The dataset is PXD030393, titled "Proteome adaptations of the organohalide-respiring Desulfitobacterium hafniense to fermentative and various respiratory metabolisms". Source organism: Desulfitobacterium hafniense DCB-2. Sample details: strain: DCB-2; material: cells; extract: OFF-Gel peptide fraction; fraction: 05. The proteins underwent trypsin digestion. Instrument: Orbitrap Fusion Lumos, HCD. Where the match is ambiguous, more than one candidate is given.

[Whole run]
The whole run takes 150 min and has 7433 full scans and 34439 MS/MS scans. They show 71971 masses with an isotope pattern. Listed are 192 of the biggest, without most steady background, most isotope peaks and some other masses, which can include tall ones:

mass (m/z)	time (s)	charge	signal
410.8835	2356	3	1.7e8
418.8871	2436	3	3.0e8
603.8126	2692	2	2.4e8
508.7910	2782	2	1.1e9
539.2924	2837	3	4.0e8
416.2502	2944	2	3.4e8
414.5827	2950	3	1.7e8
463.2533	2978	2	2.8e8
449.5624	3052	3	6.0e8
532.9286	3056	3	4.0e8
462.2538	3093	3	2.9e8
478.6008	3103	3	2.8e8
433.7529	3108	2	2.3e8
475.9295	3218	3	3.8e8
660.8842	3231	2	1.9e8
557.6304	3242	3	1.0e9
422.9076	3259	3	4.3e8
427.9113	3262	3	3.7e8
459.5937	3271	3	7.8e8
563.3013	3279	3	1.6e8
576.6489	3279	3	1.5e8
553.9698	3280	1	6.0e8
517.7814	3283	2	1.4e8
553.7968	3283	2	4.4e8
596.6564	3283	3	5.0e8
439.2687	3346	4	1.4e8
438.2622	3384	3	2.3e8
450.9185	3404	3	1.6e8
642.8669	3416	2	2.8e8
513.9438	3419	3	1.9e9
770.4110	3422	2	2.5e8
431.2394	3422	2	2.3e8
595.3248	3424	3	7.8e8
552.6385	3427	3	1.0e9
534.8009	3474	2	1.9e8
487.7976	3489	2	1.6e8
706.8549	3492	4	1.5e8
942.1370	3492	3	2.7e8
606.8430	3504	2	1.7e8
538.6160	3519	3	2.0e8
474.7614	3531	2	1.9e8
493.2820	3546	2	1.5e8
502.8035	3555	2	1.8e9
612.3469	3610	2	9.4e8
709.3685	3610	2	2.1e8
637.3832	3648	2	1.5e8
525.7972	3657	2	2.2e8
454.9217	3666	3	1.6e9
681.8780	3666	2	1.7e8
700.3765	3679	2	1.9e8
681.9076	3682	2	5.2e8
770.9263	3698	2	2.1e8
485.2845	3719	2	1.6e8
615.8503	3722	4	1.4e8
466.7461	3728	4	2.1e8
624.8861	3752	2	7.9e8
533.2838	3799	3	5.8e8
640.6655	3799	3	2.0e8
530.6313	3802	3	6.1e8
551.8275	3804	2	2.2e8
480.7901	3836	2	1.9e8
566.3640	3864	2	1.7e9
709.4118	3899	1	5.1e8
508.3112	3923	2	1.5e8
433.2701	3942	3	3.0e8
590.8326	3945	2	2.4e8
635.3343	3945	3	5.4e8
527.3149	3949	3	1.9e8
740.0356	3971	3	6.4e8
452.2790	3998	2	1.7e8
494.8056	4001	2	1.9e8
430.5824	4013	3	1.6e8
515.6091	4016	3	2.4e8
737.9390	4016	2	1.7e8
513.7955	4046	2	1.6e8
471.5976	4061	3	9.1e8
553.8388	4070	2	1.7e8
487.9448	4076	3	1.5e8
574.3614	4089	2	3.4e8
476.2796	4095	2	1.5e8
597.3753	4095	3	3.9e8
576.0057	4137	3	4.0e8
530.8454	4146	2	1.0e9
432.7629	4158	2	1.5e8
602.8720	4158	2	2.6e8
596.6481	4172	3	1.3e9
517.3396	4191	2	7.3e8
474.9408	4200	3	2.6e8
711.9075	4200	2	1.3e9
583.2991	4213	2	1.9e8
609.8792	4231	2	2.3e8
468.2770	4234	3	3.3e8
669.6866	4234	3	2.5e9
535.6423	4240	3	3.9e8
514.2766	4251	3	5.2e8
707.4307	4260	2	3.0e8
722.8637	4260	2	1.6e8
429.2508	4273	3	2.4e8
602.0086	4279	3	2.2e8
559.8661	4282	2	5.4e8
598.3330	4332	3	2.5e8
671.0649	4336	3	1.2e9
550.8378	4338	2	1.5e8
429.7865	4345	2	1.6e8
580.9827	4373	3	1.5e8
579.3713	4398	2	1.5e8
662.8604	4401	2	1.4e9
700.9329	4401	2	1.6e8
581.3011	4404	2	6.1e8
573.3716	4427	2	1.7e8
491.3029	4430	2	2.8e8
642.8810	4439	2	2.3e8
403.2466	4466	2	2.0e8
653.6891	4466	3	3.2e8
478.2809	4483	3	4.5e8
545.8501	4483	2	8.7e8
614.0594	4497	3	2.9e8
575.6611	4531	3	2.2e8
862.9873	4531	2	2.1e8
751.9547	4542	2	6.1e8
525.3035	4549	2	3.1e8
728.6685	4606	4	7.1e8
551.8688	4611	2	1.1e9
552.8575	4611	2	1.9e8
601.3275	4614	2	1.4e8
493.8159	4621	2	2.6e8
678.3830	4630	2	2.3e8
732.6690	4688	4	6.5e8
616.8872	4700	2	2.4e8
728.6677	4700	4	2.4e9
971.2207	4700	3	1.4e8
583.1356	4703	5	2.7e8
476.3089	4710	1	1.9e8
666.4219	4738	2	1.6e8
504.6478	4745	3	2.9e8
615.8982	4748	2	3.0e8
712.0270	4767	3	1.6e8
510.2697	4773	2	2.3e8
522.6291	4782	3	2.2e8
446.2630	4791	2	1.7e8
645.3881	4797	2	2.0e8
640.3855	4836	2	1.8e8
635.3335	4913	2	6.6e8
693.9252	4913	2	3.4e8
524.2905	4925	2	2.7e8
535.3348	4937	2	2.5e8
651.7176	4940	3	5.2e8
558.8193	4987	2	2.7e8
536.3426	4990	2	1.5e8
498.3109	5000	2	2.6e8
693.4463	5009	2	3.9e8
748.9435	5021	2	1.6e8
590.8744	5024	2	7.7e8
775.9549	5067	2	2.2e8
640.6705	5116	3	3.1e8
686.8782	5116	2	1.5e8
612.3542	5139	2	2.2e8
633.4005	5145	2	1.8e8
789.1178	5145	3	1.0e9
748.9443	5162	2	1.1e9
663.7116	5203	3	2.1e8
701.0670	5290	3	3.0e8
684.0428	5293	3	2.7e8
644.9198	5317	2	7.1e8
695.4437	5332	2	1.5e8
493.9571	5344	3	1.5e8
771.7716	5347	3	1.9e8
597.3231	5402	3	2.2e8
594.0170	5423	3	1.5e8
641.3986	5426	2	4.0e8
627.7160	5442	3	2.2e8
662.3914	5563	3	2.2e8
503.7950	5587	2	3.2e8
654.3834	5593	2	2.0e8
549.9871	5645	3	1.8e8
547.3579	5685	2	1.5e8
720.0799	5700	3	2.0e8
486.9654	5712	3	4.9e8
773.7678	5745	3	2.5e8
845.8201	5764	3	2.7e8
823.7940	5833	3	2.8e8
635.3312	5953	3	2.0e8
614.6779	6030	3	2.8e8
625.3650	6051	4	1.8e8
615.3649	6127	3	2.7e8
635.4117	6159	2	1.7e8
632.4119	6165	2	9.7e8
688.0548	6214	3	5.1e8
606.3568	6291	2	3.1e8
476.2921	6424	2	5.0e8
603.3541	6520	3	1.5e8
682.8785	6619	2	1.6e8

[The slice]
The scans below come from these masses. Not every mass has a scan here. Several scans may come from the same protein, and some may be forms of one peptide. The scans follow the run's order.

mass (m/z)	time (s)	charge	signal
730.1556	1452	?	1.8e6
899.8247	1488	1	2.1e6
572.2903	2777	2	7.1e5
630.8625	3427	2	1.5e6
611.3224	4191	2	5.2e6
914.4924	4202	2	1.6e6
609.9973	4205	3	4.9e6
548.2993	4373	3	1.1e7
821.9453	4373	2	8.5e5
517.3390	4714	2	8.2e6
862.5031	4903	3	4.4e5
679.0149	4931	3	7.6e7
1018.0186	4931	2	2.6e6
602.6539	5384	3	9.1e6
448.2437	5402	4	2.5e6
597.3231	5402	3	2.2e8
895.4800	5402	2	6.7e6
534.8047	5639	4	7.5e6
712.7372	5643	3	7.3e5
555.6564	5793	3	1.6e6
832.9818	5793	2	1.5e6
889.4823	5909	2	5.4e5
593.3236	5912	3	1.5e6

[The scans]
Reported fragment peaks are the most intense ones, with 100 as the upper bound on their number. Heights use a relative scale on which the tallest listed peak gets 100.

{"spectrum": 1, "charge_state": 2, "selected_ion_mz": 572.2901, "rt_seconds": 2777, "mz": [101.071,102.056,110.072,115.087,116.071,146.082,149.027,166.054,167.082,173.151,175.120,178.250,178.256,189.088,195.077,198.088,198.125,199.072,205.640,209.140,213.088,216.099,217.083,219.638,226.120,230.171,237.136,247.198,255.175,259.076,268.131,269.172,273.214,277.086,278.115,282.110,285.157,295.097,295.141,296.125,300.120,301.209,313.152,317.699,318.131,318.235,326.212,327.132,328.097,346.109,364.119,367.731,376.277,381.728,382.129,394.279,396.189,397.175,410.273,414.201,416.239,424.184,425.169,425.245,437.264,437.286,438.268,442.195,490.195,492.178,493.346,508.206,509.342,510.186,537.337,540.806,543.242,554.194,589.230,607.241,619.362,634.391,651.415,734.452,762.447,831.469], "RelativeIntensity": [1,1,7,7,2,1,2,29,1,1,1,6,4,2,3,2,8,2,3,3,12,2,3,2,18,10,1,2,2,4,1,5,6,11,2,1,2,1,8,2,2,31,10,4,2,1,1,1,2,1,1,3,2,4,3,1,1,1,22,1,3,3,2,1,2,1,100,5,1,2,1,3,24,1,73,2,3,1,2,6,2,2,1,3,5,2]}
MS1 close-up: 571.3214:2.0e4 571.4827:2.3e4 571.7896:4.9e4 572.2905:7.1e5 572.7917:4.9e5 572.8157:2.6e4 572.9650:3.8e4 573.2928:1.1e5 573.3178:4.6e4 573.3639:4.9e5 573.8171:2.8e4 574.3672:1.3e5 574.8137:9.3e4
Fragment ions: y1 at 166.05; y2 at 295.10; y3 at 382.13; y4 at 510.19; y5 at 607.24; b1 at 301.21; b2 at 438.27; b3 at 537.34; b4 at 634.39; b4++ at 317.70; b5 at 762.45; b5++ at 381.73; b6++ at 425.25; y2-H2O at 277.09; y3-CH4SO at 318.13; y3-H2O at 364.12; y4-H2O at 492.18; y5-CH4SO at 543.24; y5-H2O at 589.23; b6-H2O at 831.47; b6-H2O++ at 416.24; a1 at 273.21; a2 at 410.27; a3 at 509.34; a5 at 734.45; internal SE-CO at 189.09; internal QS-H2O at 198.09; internal PQ-CO at 198.13; internal SE-H2O at 199.07; internal HV-CO at 209.14; internal QS at 216.10; internal SE at 217.08; internal PQ at 226.12; internal HV at 237.14; internal PQS-H2O at 295.14; internal PQS at 313.15; internal PQSE at 442.20; Q immonium at 101.07; E immonium at 102.06; H immonium at 110.07; tag ion at 230.17
Likeliest peptide: (+229.16)-AHVPQSEM(+15.99)
Estimated confidence: high, 99%

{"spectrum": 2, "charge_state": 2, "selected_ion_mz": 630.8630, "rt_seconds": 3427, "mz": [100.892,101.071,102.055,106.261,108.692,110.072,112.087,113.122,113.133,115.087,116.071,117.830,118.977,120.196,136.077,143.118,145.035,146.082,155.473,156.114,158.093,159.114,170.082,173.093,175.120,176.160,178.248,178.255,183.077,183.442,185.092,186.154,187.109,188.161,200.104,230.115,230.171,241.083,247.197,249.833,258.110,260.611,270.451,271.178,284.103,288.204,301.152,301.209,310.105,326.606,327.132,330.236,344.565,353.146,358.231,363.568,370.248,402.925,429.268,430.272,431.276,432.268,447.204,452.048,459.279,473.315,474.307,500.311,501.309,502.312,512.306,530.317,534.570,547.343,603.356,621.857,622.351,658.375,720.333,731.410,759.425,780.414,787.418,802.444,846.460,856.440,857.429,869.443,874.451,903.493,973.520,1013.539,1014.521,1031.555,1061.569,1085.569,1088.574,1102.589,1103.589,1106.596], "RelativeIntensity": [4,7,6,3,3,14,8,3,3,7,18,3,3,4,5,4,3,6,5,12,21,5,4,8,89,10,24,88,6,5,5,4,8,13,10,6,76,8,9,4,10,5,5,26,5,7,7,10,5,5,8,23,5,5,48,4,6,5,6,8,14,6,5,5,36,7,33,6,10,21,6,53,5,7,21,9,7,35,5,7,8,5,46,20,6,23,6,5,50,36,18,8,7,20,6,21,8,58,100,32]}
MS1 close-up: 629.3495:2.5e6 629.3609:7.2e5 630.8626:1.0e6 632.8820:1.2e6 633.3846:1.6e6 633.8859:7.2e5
Fragment ions: y1 at 175.12; y2 at 288.20; y4 at 474.31; y6 at 731.41; y7 at 802.44; y8 at 903.49; b1 at 358.23; b2 at 459.28; b3 at 530.32; b4 at 658.38; b5 at 787.42; b6 at 874.45; b7 at 973.52; y1-NH3 at 158.09; y2-NH3 at 271.18; y3-NH3 at 370.25; b3-H2O at 512.31; b6-H2O at 856.44; b6-NH3 at 857.43; a1 at 330.24; a5 at 759.43; a6 at 846.46; p-H2O++ at 621.86; p-NH3++ at 622.35; internal SV-CO at 159.11; internal TA at 173.09; internal SV at 187.11; internal AQ at 200.10; internal QE-CO at 230.12; internal QE at 258.11; internal TAQ at 301.15; Q immonium at 101.07; E immonium at 102.06; R-NH3 immonium at 112.09; tag ion at 230.17
Likeliest peptide: (+229.16)-QTAQESVLR
Estimated confidence: high, 99%

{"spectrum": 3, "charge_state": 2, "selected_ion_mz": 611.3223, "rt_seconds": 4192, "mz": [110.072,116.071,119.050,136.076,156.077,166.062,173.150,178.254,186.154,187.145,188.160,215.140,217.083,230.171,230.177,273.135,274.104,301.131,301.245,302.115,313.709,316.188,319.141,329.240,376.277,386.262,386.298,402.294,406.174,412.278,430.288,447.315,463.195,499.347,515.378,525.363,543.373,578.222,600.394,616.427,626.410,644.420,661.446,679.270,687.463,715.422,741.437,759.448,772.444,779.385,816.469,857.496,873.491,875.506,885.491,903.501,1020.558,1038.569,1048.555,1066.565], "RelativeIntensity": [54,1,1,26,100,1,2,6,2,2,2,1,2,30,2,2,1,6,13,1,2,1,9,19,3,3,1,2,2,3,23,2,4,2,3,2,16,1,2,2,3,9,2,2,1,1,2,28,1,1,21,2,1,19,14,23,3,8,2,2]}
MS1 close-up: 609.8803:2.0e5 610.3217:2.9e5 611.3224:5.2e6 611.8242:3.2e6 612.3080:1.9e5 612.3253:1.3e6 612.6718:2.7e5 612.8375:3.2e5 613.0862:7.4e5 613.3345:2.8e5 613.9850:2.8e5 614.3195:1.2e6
Fragment ions: y1 at 156.08; y2 at 319.14; y3 at 406.17; y4 at 463.20; y5 at 578.22; y6 at 679.27; b1 at 329.24; b2 at 430.29; b3 at 543.37; b4 at 644.42; b5 at 759.45; b6 at 816.47; b7 at 903.50; b8 at 1066.57; y2-H2O at 301.13; b2-H2O at 412.28; b3-H2O at 525.36; b4-H2O at 626.41; b5-H2O at 741.44; b7-H2O at 885.49; b8-H2O at 1048.56; a1 at 301.25; a2 at 402.29; a3 at 515.38; a4 at 616.43; a7 at 875.51; a8 at 1038.57; internal TL-CO at 187.15; internal TL at 215.14; internal TD at 217.08; internal TDG at 274.10; internal TLT at 316.19; H immonium at 110.07; Y immonium at 136.08; tag ion at 230.17
Likeliest peptide: (+229.16)-VTLTDGSYH
Estimated confidence: high, 99%

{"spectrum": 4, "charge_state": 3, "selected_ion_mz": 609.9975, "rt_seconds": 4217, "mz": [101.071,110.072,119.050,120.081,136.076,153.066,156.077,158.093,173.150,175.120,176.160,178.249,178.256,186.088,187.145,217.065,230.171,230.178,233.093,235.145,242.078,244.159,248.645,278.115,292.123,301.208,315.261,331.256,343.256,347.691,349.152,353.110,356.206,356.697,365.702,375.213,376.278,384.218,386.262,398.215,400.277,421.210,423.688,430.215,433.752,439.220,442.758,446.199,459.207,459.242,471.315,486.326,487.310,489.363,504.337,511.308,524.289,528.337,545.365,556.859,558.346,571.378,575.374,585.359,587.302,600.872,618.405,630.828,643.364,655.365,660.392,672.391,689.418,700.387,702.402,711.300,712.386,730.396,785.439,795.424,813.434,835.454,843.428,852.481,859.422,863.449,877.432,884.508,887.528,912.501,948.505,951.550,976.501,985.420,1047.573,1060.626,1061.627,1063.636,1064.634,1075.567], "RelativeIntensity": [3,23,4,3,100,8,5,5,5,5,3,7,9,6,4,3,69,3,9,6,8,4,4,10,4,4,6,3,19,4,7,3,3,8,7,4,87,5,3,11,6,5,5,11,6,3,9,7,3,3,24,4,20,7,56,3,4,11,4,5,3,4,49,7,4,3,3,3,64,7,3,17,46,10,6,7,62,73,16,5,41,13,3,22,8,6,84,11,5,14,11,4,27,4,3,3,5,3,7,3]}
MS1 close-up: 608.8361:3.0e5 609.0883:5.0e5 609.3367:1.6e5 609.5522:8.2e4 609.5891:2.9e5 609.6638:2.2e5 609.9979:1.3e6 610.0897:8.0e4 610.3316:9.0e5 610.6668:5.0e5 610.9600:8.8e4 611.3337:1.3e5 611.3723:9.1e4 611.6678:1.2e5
Fragment ions: y1 at 376.28; y2 at 504.34; y3 at 575.37; y4 at 689.42; y5 at 852.48; y6 at 951.55; b1 at 343.26; b2 at 471.32; b3 at 528.34; b4 at 643.36; b5 at 730.40; b6 at 877.43; b7 at 976.50; y2-H2O at 486.33; y2-NH3 at 487.31; y2-NH3++ at 244.16; y3-NH3 at 558.35; y4-NH3 at 672.39; y5-NH3 at 835.45; b3-NH3 at 511.31; b5-H2O at 712.39; b6-CH4SO at 813.43; b6-H2O at 859.42; b7-CH4SO at 912.50; b8-CH4SO at 1075.57; a1 at 315.26; a5 at 702.40; a7 at 948.51; internal QG-CO at 158.09; internal QG at 186.09; internal YN at 278.12; internal YNA at 349.15; Q immonium at 101.07; Y immonium at 136.08; tag ion at 230.17
Likeliest peptide: (+229.16)-LQGDSM(+15.99)VYNAQK(+229.16)
Estimated confidence: high, 99%

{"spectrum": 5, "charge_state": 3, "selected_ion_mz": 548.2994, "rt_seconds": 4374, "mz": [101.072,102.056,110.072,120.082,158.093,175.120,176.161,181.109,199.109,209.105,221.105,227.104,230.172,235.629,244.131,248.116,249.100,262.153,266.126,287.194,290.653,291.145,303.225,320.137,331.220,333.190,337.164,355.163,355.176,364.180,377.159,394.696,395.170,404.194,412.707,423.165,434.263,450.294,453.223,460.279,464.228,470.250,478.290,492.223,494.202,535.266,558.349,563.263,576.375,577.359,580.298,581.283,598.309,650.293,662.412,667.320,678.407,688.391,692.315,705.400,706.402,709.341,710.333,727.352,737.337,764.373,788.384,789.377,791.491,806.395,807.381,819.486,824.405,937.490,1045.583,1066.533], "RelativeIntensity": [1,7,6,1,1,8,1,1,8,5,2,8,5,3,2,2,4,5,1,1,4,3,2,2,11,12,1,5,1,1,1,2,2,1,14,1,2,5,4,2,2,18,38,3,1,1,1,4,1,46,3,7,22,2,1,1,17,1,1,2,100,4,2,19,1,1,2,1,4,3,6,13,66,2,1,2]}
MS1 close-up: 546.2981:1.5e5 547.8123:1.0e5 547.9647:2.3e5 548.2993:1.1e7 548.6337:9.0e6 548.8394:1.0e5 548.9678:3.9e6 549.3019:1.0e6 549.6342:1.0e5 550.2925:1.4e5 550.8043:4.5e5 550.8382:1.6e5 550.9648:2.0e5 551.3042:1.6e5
Fragment ions: y1 at 175.12; y2 at 262.15; y3 at 333.19; y4 at 470.25; y4++ at 235.63; y5 at 598.31; y6 at 727.35; y6++ at 364.18; y7 at 824.41; y7++ at 412.71; y8 at 937.49; y9 at 1066.53; b1 at 331.22; b2 at 478.29; b3 at 577.36; b4 at 706.40; b5 at 819.49; b7 at 1045.58; y1-NH3 at 158.09; y4-NH3 at 453.22; y5-H2O at 580.30; y5-NH3 at 581.28; y5-H2O++ at 290.65; y5-NH3++ at 291.15; y6-H2O at 709.34; y6-NH3 at 710.33; y6-H2O++ at 355.18; y7-H2O at 806.40; y7-NH3 at 807.38; y7-NH3++ at 404.19; b2-H2O at 460.28; b4-H2O at 688.39; a1 at 303.23; a2 at 450.29; a4 at 678.41; a5 at 791.49; internal HA-CO at 181.11; internal PE-CO at 199.11; internal HA at 209.11; internal PE at 227.10; internal QH at 266.13; internal QHA at 337.16; internal PEQ at 355.16; internal EQH-H2O at 377.16; internal EQH at 395.17; internal PEQH at 492.22; internal PEQHA at 563.26; internal PEQHAS at 650.29; Q immonium at 101.07; E immonium at 102.06; H immonium at 110.07; F immonium at 120.08; tag ion at 230.17
Likeliest peptide: (+229.16)-TFVEIPEQHASR
Estimated confidence: high, 99%

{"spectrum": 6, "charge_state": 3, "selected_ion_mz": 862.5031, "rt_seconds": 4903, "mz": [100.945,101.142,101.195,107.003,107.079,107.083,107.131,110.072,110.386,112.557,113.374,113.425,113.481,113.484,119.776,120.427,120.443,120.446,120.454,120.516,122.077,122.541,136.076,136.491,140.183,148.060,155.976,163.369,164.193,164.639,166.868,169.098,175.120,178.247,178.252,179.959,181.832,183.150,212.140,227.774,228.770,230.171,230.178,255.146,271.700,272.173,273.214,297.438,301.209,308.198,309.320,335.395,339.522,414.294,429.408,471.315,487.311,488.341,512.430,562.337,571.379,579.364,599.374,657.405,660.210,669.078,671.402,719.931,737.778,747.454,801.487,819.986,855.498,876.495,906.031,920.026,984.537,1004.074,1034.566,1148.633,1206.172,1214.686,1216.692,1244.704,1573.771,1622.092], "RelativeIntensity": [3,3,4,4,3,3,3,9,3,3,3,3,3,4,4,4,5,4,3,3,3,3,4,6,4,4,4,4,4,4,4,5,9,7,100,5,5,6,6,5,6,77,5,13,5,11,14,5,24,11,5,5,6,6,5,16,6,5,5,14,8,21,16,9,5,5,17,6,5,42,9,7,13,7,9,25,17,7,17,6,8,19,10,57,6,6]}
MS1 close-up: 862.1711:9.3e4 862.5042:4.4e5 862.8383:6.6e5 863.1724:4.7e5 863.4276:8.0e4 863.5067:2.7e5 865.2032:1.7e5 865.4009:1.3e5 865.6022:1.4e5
Fragment ions: y1 at 175.12; y2 at 272.17; y5 at 579.36; y7 at 747.45; y8 at 876.50; y10 at 1034.57; y12 at 1244.70; y13++ at 801.49; b1 at 301.21; b2 at 414.29; b3 at 471.32; b4 at 599.37; b6 at 855.50; b7 at 984.54; b8++ at 671.40; b9++ at 719.93; b11++ at 819.99; b13++ at 920.03; b15++ at 1004.07; y2-NH3 at 255.15; y5-NH3 at 562.34; a1 at 273.21; a4 at 571.38; internal PA at 169.10; internal PPL at 308.20; internal EK(+229.16) at 487.31; tag ion at 230.17
Likeliest peptide: (+229.16)-ALGQQQEK(+229.16)PLSAEPAPPLPR
Estimated confidence: high, 99%

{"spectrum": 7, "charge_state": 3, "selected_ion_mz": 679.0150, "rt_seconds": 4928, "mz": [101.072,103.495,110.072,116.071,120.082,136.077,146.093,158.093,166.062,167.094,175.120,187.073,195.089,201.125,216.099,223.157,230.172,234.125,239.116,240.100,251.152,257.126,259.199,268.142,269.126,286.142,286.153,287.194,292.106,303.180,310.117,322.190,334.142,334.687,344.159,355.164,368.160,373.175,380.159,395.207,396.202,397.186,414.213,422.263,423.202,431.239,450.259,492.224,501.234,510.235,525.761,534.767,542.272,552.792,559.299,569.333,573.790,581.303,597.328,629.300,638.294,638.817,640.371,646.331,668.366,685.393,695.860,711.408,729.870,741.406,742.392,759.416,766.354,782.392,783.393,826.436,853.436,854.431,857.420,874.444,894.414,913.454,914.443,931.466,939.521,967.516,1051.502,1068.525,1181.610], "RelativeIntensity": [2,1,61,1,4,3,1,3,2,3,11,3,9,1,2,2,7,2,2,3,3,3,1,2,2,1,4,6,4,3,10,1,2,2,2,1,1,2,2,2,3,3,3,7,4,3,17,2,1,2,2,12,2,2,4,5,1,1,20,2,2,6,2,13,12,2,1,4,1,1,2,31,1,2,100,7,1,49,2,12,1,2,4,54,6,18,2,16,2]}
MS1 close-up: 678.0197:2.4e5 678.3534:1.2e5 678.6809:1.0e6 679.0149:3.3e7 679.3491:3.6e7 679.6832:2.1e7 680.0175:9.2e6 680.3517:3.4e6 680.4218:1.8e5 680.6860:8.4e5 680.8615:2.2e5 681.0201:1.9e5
Fragment ions: y1 at 175.12; y2 at 303.18; y3 at 431.24; y4 at 559.30; y5 at 646.33; y6 at 759.42; y7 at 874.44; y8 at 931.47; y9 at 1068.53; y9++ at 534.77; y10 at 1181.61; b1 at 287.19; b2 at 450.26; b3 at 597.33; b4 at 668.37; b5 at 783.39; b6 at 854.43; b7 at 967.52; b8++ at 552.79; b9++ at 581.30; b10++ at 638.82; y1-NH3 at 158.09; y2-NH3 at 286.15; y3-NH3 at 414.21; y4-NH3 at 542.27; y5-NH3 at 629.30; y6-H2O at 741.41; y6-NH3 at 742.39; y7-NH3 at 857.42; y8-H2O at 913.45; y8-NH3 at 914.44; y9-NH3 at 1051.50; y9-H2O++ at 525.76; b12-H2O++ at 729.87; a1 at 259.20; a2 at 422.26; a3 at 569.33; a4 at 640.37; a6 at 826.44; a7 at 939.52; internal HG-CO at 167.09; internal AD at 187.07; internal HG at 195.09; internal LS at 201.13; internal SQ at 216.10; internal LH-CO at 223.16; internal LH at 251.15; internal QQ at 257.13; internal GDL at 286.14; internal HGD at 310.12; internal ALH at 322.19; internal FAD at 334.14; internal SQQ at 344.16; internal GDLS at 373.18; internal LHGD at 423.20; Q immonium at 101.07; H immonium at 110.07; F immonium at 120.08; Y immonium at 136.08; tag ion at 230.17
Likeliest peptide: (+229.16)-GYFADALHGDLSQQQR
Estimated confidence: high, 99%

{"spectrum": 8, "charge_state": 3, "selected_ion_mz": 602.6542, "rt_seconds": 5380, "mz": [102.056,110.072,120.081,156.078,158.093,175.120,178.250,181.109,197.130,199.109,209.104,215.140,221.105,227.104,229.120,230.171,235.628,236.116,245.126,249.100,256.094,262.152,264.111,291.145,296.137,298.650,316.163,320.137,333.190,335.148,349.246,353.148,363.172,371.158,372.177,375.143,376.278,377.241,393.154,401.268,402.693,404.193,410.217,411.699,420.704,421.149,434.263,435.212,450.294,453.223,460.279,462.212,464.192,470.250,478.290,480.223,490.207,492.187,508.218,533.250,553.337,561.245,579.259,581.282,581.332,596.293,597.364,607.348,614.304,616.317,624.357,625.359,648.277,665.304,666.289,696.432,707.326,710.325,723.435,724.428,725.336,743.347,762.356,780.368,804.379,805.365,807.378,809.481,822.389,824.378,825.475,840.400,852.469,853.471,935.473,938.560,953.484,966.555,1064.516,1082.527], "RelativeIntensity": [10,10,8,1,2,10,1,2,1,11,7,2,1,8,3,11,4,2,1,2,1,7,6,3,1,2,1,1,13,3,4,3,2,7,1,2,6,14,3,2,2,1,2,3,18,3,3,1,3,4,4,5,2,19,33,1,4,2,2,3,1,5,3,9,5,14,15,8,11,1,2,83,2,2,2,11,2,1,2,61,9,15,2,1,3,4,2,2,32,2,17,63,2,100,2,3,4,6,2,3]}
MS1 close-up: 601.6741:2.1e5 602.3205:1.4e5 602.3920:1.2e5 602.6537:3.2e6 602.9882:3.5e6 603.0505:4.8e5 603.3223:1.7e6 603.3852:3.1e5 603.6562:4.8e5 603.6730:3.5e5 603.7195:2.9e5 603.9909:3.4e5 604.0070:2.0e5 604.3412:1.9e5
Fragment ions: none
Likeliest peptide: not identified

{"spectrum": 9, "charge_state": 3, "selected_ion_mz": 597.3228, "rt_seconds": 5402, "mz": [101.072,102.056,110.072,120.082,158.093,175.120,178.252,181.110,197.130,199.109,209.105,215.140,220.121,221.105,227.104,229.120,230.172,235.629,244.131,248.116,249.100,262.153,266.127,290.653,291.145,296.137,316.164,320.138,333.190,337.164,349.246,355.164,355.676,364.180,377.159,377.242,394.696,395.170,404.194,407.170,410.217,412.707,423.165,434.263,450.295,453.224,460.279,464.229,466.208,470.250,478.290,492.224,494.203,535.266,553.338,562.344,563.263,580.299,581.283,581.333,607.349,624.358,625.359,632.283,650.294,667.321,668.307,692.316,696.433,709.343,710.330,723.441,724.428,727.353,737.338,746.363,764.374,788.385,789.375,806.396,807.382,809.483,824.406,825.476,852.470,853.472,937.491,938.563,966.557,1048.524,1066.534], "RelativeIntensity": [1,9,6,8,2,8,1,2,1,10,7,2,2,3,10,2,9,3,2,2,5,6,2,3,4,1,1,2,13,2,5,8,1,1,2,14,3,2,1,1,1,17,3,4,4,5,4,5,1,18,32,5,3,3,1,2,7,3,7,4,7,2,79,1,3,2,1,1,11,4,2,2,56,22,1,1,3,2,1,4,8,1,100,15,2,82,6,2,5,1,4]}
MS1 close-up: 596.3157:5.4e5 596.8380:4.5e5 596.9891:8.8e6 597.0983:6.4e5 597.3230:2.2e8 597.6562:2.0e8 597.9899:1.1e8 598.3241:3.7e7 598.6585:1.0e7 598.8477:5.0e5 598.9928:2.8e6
Relative to scan 5, this peptide measures about 147.07 Da heavier. Shared peaks include that scan's y4, y4++, y6, y6++, y7, y7++, y8 and y9. Shifted by that mass: that scan's b1 to 478.29 (b2 here), b2 to 625.36 (b3 here), b3 to 724.43 (b4 here), b4 to 853.47 (b5 here), b5 to 966.56 (b6 here).
Fragment ions: y1 at 175.12; y2 at 262.15; y3 at 333.19; y4 at 470.25; y4++ at 235.63; y6 at 727.35; y6++ at 364.18; y7 at 824.41; y7++ at 412.71; y8 at 937.49; y9 at 1066.53; b1 at 377.24; b2 at 478.29; b3 at 625.36; b4 at 724.43; b5 at 853.47; b6 at 966.56; y1-NH3 at 158.09; y3-NH3 at 316.16; y4-NH3 at 453.22; y5-H2O at 580.30; y5-NH3 at 581.28; y5-H2O++ at 290.65; y5-NH3++ at 291.15; y6-H2O at 709.34; y6-NH3 at 710.33; y7-H2O at 806.40; y7-NH3 at 807.38; y7-NH3++ at 404.19; y9-H2O at 1048.52; b2-H2O at 460.28; b3-H2O at 607.35; a1 at 349.25; a2 at 450.30; a4 at 696.43; a5 at 825.48; a6 at 938.56; internal HA-CO at 181.11; internal PE-CO at 199.11; internal HA at 209.11; internal PE at 227.10; internal VE at 229.12; internal QH at 266.13; internal HAS at 296.14; internal QHA at 337.16; internal PEQ at 355.16; internal EQH-H2O at 377.16; internal EQH at 395.17; internal EQHA at 466.21; internal PEQH at 492.22; internal PEQHA at 563.26; internal PEQHAS at 650.29; Q immonium at 101.07; E immonium at 102.06; H immonium at 110.07; F immonium at 120.08; tag ion at 230.17
Likeliest peptide: (+229.16)-FTFVEIPEQHASR
Estimated confidence: high, 99%

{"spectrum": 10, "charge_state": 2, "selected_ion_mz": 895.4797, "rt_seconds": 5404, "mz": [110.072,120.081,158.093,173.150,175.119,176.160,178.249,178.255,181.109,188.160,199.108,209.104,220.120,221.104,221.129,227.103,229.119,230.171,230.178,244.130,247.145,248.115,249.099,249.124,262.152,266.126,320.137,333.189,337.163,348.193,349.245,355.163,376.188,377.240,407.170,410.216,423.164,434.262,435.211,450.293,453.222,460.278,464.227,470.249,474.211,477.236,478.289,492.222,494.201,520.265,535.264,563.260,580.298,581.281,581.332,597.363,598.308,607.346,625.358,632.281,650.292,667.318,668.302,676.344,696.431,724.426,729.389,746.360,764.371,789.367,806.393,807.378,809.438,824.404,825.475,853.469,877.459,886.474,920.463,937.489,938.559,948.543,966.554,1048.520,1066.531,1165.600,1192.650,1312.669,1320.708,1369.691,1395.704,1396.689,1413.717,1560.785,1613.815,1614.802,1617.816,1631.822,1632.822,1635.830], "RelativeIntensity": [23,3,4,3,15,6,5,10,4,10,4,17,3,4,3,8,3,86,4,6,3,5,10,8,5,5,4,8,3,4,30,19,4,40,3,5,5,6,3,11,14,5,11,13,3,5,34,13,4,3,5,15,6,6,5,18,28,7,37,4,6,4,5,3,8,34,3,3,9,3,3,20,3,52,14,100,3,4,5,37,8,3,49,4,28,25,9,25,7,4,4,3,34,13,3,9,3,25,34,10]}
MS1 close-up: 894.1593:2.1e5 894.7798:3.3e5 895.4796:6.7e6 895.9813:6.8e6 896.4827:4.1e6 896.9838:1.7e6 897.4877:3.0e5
The same neutral mass as scan 9, at another charge and at about the same time. The peaks in common include scan 9's b6, y1, y2, y3, y4, y7, y8 and y9.
Fragment ions: y1 at 175.12; y2 at 262.15; y3 at 333.19; y4 at 470.25; y5 at 598.31; y7 at 824.40; y8 at 937.49; y9 at 1066.53; y10 at 1165.60; y11 at 1312.67; y12 at 1413.72; b1 at 377.24; b2 at 478.29; b3 at 625.36; b4 at 724.43; b5 at 853.47; b6 at 966.55; b8 at 1192.65; b9 at 1320.71; b10++ at 729.39; y1-NH3 at 158.09; y4-NH3 at 453.22; y5-H2O at 580.30; y5-NH3 at 581.28; y7-H2O at 806.39; y7-NH3 at 807.38; y8-NH3 at 920.46; y9-H2O at 1048.52; y12-H2O at 1395.70; y12-NH3 at 1396.69; b2-H2O at 460.28; b3-H2O at 607.35; b6-H2O at 948.54; a1 at 349.25; a2 at 450.29; a3 at 597.36; a4 at 696.43; a5 at 825.48; a6 at 938.56; p-H2O++ at 886.47; internal HA-CO at 181.11; internal PE-CO at 199.11; internal HA at 209.10; internal TF-CO at 221.13; internal PE at 227.10; internal VE at 229.12; internal FV at 247.15; internal TF at 249.12; internal QH at 266.13; internal QHA at 337.16; internal TFV at 348.19; internal PEQ at 355.16; internal FVE at 376.19; internal TFVE at 477.24; internal PEQH at 492.22; internal PEQHA at 563.26; internal PEQHAS at 650.29; H immonium at 110.07; F immonium at 120.08; tag ion at 230.17
Likeliest peptide: (+229.16)-FTFVEIPEQHASR
Estimated confidence: high, 99%

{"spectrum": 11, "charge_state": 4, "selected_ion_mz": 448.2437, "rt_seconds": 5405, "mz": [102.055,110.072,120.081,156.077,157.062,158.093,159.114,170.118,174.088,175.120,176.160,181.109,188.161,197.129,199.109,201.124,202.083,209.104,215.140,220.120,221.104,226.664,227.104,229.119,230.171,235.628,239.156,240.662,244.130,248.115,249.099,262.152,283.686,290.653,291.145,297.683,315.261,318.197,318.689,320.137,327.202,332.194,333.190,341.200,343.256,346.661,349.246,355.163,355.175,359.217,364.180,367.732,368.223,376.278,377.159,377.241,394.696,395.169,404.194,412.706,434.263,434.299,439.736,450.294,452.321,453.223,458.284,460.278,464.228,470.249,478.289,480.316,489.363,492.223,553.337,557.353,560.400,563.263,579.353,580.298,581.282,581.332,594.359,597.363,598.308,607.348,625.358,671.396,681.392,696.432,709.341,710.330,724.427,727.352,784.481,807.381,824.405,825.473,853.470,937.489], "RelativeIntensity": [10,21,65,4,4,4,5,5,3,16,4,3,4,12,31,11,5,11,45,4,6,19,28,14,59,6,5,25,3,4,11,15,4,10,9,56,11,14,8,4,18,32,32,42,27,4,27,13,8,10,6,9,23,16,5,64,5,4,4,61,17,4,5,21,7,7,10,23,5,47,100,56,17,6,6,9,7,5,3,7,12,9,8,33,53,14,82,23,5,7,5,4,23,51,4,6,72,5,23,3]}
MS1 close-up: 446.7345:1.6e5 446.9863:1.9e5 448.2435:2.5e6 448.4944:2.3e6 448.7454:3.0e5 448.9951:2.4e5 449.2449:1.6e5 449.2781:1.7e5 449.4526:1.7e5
The same neutral mass as scan 10, at another charge and at about the same time. Shared peaks include scan 10's b5, y1, y2, y3, y4, y5, y7 and y8.
Fragment ions: y1 at 175.12; y2 at 262.15; y3 at 333.19; y4 at 470.25; y4++ at 235.63; y5 at 598.31; y6 at 727.35; y6++ at 364.18; y7 at 824.41; y7++ at 412.71; y8 at 937.49; b1 at 377.24; b2 at 478.29; b3 at 625.36; b4 at 724.43; b5 at 853.47; y1-NH3 at 158.09; y4-NH3 at 453.22; y5-H2O at 580.30; y5-NH3 at 581.28; y5-H2O++ at 290.65; y5-NH3++ at 291.15; y6-H2O at 709.34; y6-NH3 at 710.33; y6-H2O++ at 355.18; y7-NH3 at 807.38; y7-NH3++ at 404.19; b2-H2O at 460.28; b3-H2O at 607.35; a1 at 349.25; a2 at 450.29; a3 at 597.36; a4 at 696.43; a5 at 825.47; internal HA-CO at 181.11; internal PE-CO at 199.11; internal VE-CO at 201.12; internal HA at 209.10; internal PE at 227.10; internal VE at 229.12; internal PEQ at 355.16; internal EQH-H2O at 377.16; internal EQH at 395.17; internal PEQH at 492.22; internal PEQHA at 563.26; E immonium at 102.06; H immonium at 110.07; F immonium at 120.08; tag ion at 230.17
Likeliest peptide: (+229.16)-FTFVEIPEQHASR
Estimated confidence: high, 99%

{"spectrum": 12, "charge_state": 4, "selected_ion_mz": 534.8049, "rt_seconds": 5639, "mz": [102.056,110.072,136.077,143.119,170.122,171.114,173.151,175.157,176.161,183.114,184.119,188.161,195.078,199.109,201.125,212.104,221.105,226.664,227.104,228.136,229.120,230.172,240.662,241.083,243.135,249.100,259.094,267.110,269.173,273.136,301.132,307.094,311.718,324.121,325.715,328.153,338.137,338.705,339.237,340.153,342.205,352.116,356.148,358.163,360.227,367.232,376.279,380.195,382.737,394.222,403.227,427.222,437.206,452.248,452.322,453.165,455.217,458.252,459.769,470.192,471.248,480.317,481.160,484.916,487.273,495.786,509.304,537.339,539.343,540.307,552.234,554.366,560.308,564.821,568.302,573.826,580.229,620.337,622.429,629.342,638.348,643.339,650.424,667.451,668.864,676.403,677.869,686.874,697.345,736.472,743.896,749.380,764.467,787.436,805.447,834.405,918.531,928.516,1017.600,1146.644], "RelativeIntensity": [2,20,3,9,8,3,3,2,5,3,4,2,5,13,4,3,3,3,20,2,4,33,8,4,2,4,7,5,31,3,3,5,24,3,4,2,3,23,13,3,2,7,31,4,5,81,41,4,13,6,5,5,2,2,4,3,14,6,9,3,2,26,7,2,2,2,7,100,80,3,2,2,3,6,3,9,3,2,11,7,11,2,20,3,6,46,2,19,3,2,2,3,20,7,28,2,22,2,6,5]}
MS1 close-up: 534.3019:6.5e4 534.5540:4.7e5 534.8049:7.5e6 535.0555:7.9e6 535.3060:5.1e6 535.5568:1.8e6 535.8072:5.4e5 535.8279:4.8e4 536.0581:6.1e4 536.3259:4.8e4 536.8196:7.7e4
Fragment ions: y1 at 376.28; y2 at 539.34; y3 at 676.40; y3++ at 338.71; y4 at 805.45; y4++ at 403.23; y5 at 918.53; y5++ at 459.77; y6 at 1017.60; y6++ at 509.30; y7 at 1146.64; y7++ at 573.83; y8++ at 638.35; y9++ at 686.87; y9+++ at 458.25; y10++ at 743.90; b1 at 367.23; b1++ at 184.12; b2 at 480.32; b2++ at 240.66; b3 at 537.34; b3++ at 269.17; b4 at 650.42; b4++ at 325.72; b5 at 764.47; b5++ at 382.74; b7++ at 495.79; b8++ at 560.31; y4-H2O at 787.44; y4-H2O++ at 394.22; y7-H2O++ at 564.82; y8-H2O++ at 629.34; y9-H2O++ at 677.87; b7-NH3++ at 487.27; a1 at 339.24; a2 at 452.32; a4 at 622.43; a5 at 736.47; internal LG-CO at 143.12; internal LG at 171.11; internal PE-CO at 199.11; internal EV-CO at 201.13; internal NP at 212.10; internal PE at 227.10; internal IN at 228.14; internal EV at 229.12; internal EE-H2O at 241.08; internal LE at 243.14; internal EH-H2O at 249.10; internal EE at 259.09; internal EH at 267.11; internal HY-CO at 273.14; internal HY at 301.13; internal PEE-H2O at 338.14; internal EEV-H2O at 340.15; internal EVL at 342.21; internal PEE at 356.15; internal EEV at 358.16; internal LEH at 380.20; internal PEEV at 455.22; internal NPEE at 470.19; internal EEVL at 471.25; internal PEEVL at 568.30; internal PEEVLE at 697.35; E immonium at 102.06; H immonium at 110.07; Y immonium at 136.08; tag ion at 230.17
Likeliest peptide: (+229.16)-HLGINPEEVLEHYK(+229.16)
Estimated confidence: high, 99%

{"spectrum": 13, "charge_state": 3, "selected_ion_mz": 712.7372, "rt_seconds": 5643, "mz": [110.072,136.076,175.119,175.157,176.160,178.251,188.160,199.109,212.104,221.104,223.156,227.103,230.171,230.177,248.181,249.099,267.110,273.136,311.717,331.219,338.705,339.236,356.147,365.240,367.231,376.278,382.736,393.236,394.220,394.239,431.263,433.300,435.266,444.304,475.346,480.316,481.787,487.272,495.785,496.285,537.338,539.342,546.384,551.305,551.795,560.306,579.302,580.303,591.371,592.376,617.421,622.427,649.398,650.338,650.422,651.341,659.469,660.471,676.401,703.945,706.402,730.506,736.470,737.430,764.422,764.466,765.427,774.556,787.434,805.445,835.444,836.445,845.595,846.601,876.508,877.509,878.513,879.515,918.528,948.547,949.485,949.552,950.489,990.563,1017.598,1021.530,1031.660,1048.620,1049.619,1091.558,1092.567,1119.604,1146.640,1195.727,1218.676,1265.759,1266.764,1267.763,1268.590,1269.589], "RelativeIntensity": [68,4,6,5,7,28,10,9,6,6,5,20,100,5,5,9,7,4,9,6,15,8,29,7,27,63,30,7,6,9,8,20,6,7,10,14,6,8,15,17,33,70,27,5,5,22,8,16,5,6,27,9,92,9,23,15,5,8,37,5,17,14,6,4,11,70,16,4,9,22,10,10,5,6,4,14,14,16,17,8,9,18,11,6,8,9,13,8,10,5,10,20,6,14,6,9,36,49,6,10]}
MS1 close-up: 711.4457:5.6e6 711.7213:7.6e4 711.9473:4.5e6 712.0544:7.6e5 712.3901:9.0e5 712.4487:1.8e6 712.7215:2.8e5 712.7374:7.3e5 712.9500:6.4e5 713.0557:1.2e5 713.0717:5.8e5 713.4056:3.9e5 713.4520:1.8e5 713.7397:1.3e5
The same neutral mass as scan 12, in a different charge state and at about the same time. Recurring here: scan 12's y1, y2, y3, y3++, y4, y5, y6 and y7.
Fragment ions: y1 at 376.28; y2 at 539.34; y3 at 676.40; y3++ at 338.71; y4 at 805.45; y5 at 918.53; y6 at 1017.60; y7 at 1146.64; b1 at 367.23; b2 at 480.32; b3 at 537.34; b4 at 650.42; b5 at 764.47; b5++ at 382.74; b6++ at 431.26; b7 at 990.56; b7++ at 495.79; b8 at 1119.60; b8++ at 560.31; b9 at 1218.68; y4-H2O at 787.43; y4-H2O++ at 394.22; b7-NH3++ at 487.27; b8-H2O++ at 551.31; b8-NH3++ at 551.80; a1 at 339.24; a4 at 622.43; a5 at 736.47; internal PEE at 356.15; H immonium at 110.07; Y immonium at 136.08; tag ion at 230.17; b7++ iso1 at 496.29
Likeliest peptide: (+229.16)-HLGINPEEVLEHYK(+229.16)
Estimated confidence: high, 99%
Probable co-eluting peptide: (+229.16)-YGEALLAVK(+229.16)/2 at m/z 711.45, with y2 at 475.35; y3 at 546.38; b3 at 579.30; b4 at 650.34; y4 at 659.47; b6 at 876.51

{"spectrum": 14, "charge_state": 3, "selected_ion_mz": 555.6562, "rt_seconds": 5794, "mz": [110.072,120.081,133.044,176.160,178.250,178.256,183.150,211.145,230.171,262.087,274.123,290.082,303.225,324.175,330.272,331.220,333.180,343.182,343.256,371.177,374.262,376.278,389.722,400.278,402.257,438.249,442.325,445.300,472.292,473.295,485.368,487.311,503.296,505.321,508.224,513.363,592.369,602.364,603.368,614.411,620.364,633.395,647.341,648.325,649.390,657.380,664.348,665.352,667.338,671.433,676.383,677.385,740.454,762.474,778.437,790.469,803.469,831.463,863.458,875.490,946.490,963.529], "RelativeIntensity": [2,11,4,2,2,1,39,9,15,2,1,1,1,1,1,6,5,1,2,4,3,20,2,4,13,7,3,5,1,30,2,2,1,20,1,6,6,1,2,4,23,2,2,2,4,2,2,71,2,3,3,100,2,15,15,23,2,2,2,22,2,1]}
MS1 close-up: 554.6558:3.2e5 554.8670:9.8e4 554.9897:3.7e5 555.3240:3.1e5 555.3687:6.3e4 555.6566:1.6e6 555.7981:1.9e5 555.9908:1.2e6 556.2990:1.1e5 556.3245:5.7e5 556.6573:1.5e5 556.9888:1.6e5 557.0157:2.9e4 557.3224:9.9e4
Fragment ions: y1 at 376.28; y2 at 505.32; y3 at 665.35; y3++ at 333.18; y4 at 778.44; y4++ at 389.72; y5 at 875.49; y5++ at 438.25; b1 at 331.22; b2 at 402.26; b3 at 473.30; b4 at 620.36; b5 at 677.39; b6 at 790.47; y2-H2O at 487.31; y3-H2O at 647.34; y3-NH3 at 648.33; y3-H2O++ at 324.18; a1 at 303.23; a2 at 374.26; a3 at 445.30; a4 at 592.37; a5 at 649.39; a6 at 762.47; internal IP-CO at 183.15; internal IP at 211.15; internal C(+57.02)E-CO at 262.09; internal IC(+57.02) at 274.12; internal C(+57.02)E at 290.08; internal PIC(+57.02) at 371.18; F immonium at 120.08; C(cam) immonium at 133.04; tag ion at 230.17
Likeliest peptide: (+229.16)-TAAFGIPIC(+57.02)EK(+229.16)
Estimated confidence: high, 99%

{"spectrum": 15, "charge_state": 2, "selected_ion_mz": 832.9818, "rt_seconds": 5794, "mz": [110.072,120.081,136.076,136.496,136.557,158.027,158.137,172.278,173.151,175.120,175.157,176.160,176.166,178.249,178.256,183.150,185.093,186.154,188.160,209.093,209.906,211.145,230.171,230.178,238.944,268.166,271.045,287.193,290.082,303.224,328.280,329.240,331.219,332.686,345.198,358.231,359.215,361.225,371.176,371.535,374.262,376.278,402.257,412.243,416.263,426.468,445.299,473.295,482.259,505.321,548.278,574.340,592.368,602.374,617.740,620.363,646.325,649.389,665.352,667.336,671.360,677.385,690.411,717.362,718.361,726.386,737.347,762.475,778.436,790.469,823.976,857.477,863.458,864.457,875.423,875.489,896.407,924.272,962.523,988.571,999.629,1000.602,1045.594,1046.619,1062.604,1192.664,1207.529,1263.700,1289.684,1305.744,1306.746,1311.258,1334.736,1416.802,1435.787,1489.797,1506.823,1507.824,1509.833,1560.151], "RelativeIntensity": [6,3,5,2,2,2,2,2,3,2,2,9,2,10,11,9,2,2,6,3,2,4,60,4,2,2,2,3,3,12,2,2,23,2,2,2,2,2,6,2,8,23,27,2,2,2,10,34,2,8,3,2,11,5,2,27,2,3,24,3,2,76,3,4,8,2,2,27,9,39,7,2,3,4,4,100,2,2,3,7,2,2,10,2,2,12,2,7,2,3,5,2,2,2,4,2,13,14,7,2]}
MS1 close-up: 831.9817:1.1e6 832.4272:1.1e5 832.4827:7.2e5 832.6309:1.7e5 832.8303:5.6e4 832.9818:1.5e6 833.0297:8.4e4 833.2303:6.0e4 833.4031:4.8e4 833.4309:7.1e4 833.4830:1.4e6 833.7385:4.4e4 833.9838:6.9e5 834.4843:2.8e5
The same neutral mass as scan 14, at another charge and at about the same time. The peaks in common include scan 14's b4, b5, b6, y1, y2, y3, y4 and y5.
Fragment ions: y1 at 376.28; y2 at 505.32; y3 at 665.35; y4 at 778.44; y5 at 875.49; y6 at 988.57; y7 at 1045.59; y8 at 1192.66; y9 at 1263.70; y10 at 1334.74; b1 at 331.22; b2 at 402.26; b3 at 473.30; b4 at 620.36; b5 at 677.39; b6 at 790.47; b8 at 1000.60; b10 at 1289.68; y5-H2O at 857.48; a1 at 303.22; a2 at 374.26; a3 at 445.30; a4 at 592.37; a5 at 649.39; a6 at 762.48; p-H2O++ at 823.98; internal IP-CO at 183.15; internal IP at 211.15; internal GIP at 268.17; internal C(+57.02)E at 290.08; internal PIC(+57.02) at 371.18; F immonium at 120.08; tag ion at 230.17
Likeliest peptide: (+229.16)-TAAFGIPIC(+57.02)EK(+229.16)
Estimated confidence: high, 99%

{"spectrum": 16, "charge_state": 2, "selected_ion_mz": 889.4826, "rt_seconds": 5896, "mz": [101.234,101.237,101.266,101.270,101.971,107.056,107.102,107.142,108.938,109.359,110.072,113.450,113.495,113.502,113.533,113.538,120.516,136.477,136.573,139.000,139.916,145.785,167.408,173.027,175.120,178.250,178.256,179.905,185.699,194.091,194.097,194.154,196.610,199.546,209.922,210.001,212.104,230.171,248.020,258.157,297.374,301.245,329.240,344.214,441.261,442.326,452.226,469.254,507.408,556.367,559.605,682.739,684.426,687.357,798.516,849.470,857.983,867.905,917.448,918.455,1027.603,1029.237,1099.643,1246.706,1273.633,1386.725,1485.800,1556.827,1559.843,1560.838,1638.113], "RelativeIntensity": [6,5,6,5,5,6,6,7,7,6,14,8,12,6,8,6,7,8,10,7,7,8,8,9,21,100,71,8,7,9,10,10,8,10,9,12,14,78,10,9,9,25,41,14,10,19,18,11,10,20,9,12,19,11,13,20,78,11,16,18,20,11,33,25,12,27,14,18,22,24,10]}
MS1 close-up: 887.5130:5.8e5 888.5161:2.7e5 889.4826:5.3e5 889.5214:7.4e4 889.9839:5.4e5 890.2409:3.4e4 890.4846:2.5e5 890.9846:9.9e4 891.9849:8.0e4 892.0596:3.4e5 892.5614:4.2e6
Fragment ions: y1 at 175.12; b1 at 329.24; b2 at 442.33; b3 at 556.37; b4 at 684.43; b7 at 1027.60; y2-CH4SO at 258.16; y4-CH4SO at 469.25; y6-CH4SO at 687.36; y8-CH4SO at 917.45; a1 at 301.25; tag ion at 230.17; y8-CH4SO iso1 at 918.46
Likeliest peptide: (+229.16)-VLNQLTEAFPNM(+15.99)R
Estimated confidence: fairly high, 90%

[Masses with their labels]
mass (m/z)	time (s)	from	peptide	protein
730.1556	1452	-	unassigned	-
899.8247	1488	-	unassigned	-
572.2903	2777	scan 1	(+229.16)-AHVPQSEM(+15.99)	Elongation factor G (B8FYS2)
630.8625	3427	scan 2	(+229.16)-QTAQESVLR	inorganic diphosphatase (B8FP42)
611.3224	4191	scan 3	(+229.16)-VTLTDGSYH	Elongation factor G (B8FYS2)
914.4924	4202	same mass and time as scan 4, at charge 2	(+229.16)-LQGDSM(+15.99)VYNAQK(+229.16)	Elongation factor G (B8FYS2)
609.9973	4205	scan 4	(+229.16)-LQGDSM(+15.99)VYNAQK(+229.16)	Elongation factor G (B8FYS2)
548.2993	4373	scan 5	(+229.16)-TFVEIPEQHASR	ATP-dependent RNA helicase CshA (B8G080)
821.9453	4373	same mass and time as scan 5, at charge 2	(+229.16)-TFVEIPEQHASR	ATP-dependent RNA helicase CshA (B8G080)
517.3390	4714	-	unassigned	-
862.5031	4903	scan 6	(+229.16)-ALGQQQEK(+229.16)PLSAEPAPPLPR	Transcriptional regulator, XRE family (B8G090)
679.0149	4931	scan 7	(+229.16)-GYFADALHGDLSQQQR	ATP-dependent RNA helicase CshA (B8G080)
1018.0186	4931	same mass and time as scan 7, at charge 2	(+229.16)-GYFADALHGDLSQQQR	ATP-dependent RNA helicase CshA (B8G080)
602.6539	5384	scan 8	unassigned	-
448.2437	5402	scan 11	(+229.16)-FTFVEIPEQHASR	ATP-dependent RNA helicase CshA (B8G080)
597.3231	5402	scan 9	(+229.16)-FTFVEIPEQHASR	ATP-dependent RNA helicase CshA (B8G080)
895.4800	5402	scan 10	(+229.16)-FTFVEIPEQHASR	ATP-dependent RNA helicase CshA (B8G080)
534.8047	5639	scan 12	(+229.16)-HLGINPEEVLEHYK(+229.16)	Transcriptional regulator, XRE family (B8G090)
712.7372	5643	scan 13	(+229.16)-HLGINPEEVLEHYK(+229.16)	Transcriptional regulator, XRE family (B8G090)
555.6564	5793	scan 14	(+229.16)-TAAFGIPIC(+57.02)EK(+229.16)	ATP-dependent RNA helicase CshA (B8G080)
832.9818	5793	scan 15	(+229.16)-TAAFGIPIC(+57.02)EK(+229.16)	ATP-dependent RNA helicase CshA (B8G080)
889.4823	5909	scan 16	(+229.16)-VLNQLTEAFPNM(+15.99)R	Elongation factor G (B8FYS2)
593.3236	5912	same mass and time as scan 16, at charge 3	(+229.16)-VLNQLTEAFPNM(+15.99)R	Elongation factor G (B8FYS2)

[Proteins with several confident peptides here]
- Scans 1, 3, 4 and 16: 4 peptides of Elongation factor G (Dhaf_2972, B8FYS2). These scans cover residues 146-158, 313-324, 541-549 and 621-628 of its 673 residues.
- Scans 5, 7, 9, 10, 11, 14 and 15: 4 peptides of ATP-dependent RNA helicase CshA (Dhaf_3118, B8G080). These scans cover residues 58-68, 270-285 and 495-507 of its 530 residues.
- Scans 6, 12 and 13: 2 peptides of Transcriptional regulator, XRE family (Dhaf_3128, B8G090). These scans cover residues 60-93 of its 267 residues.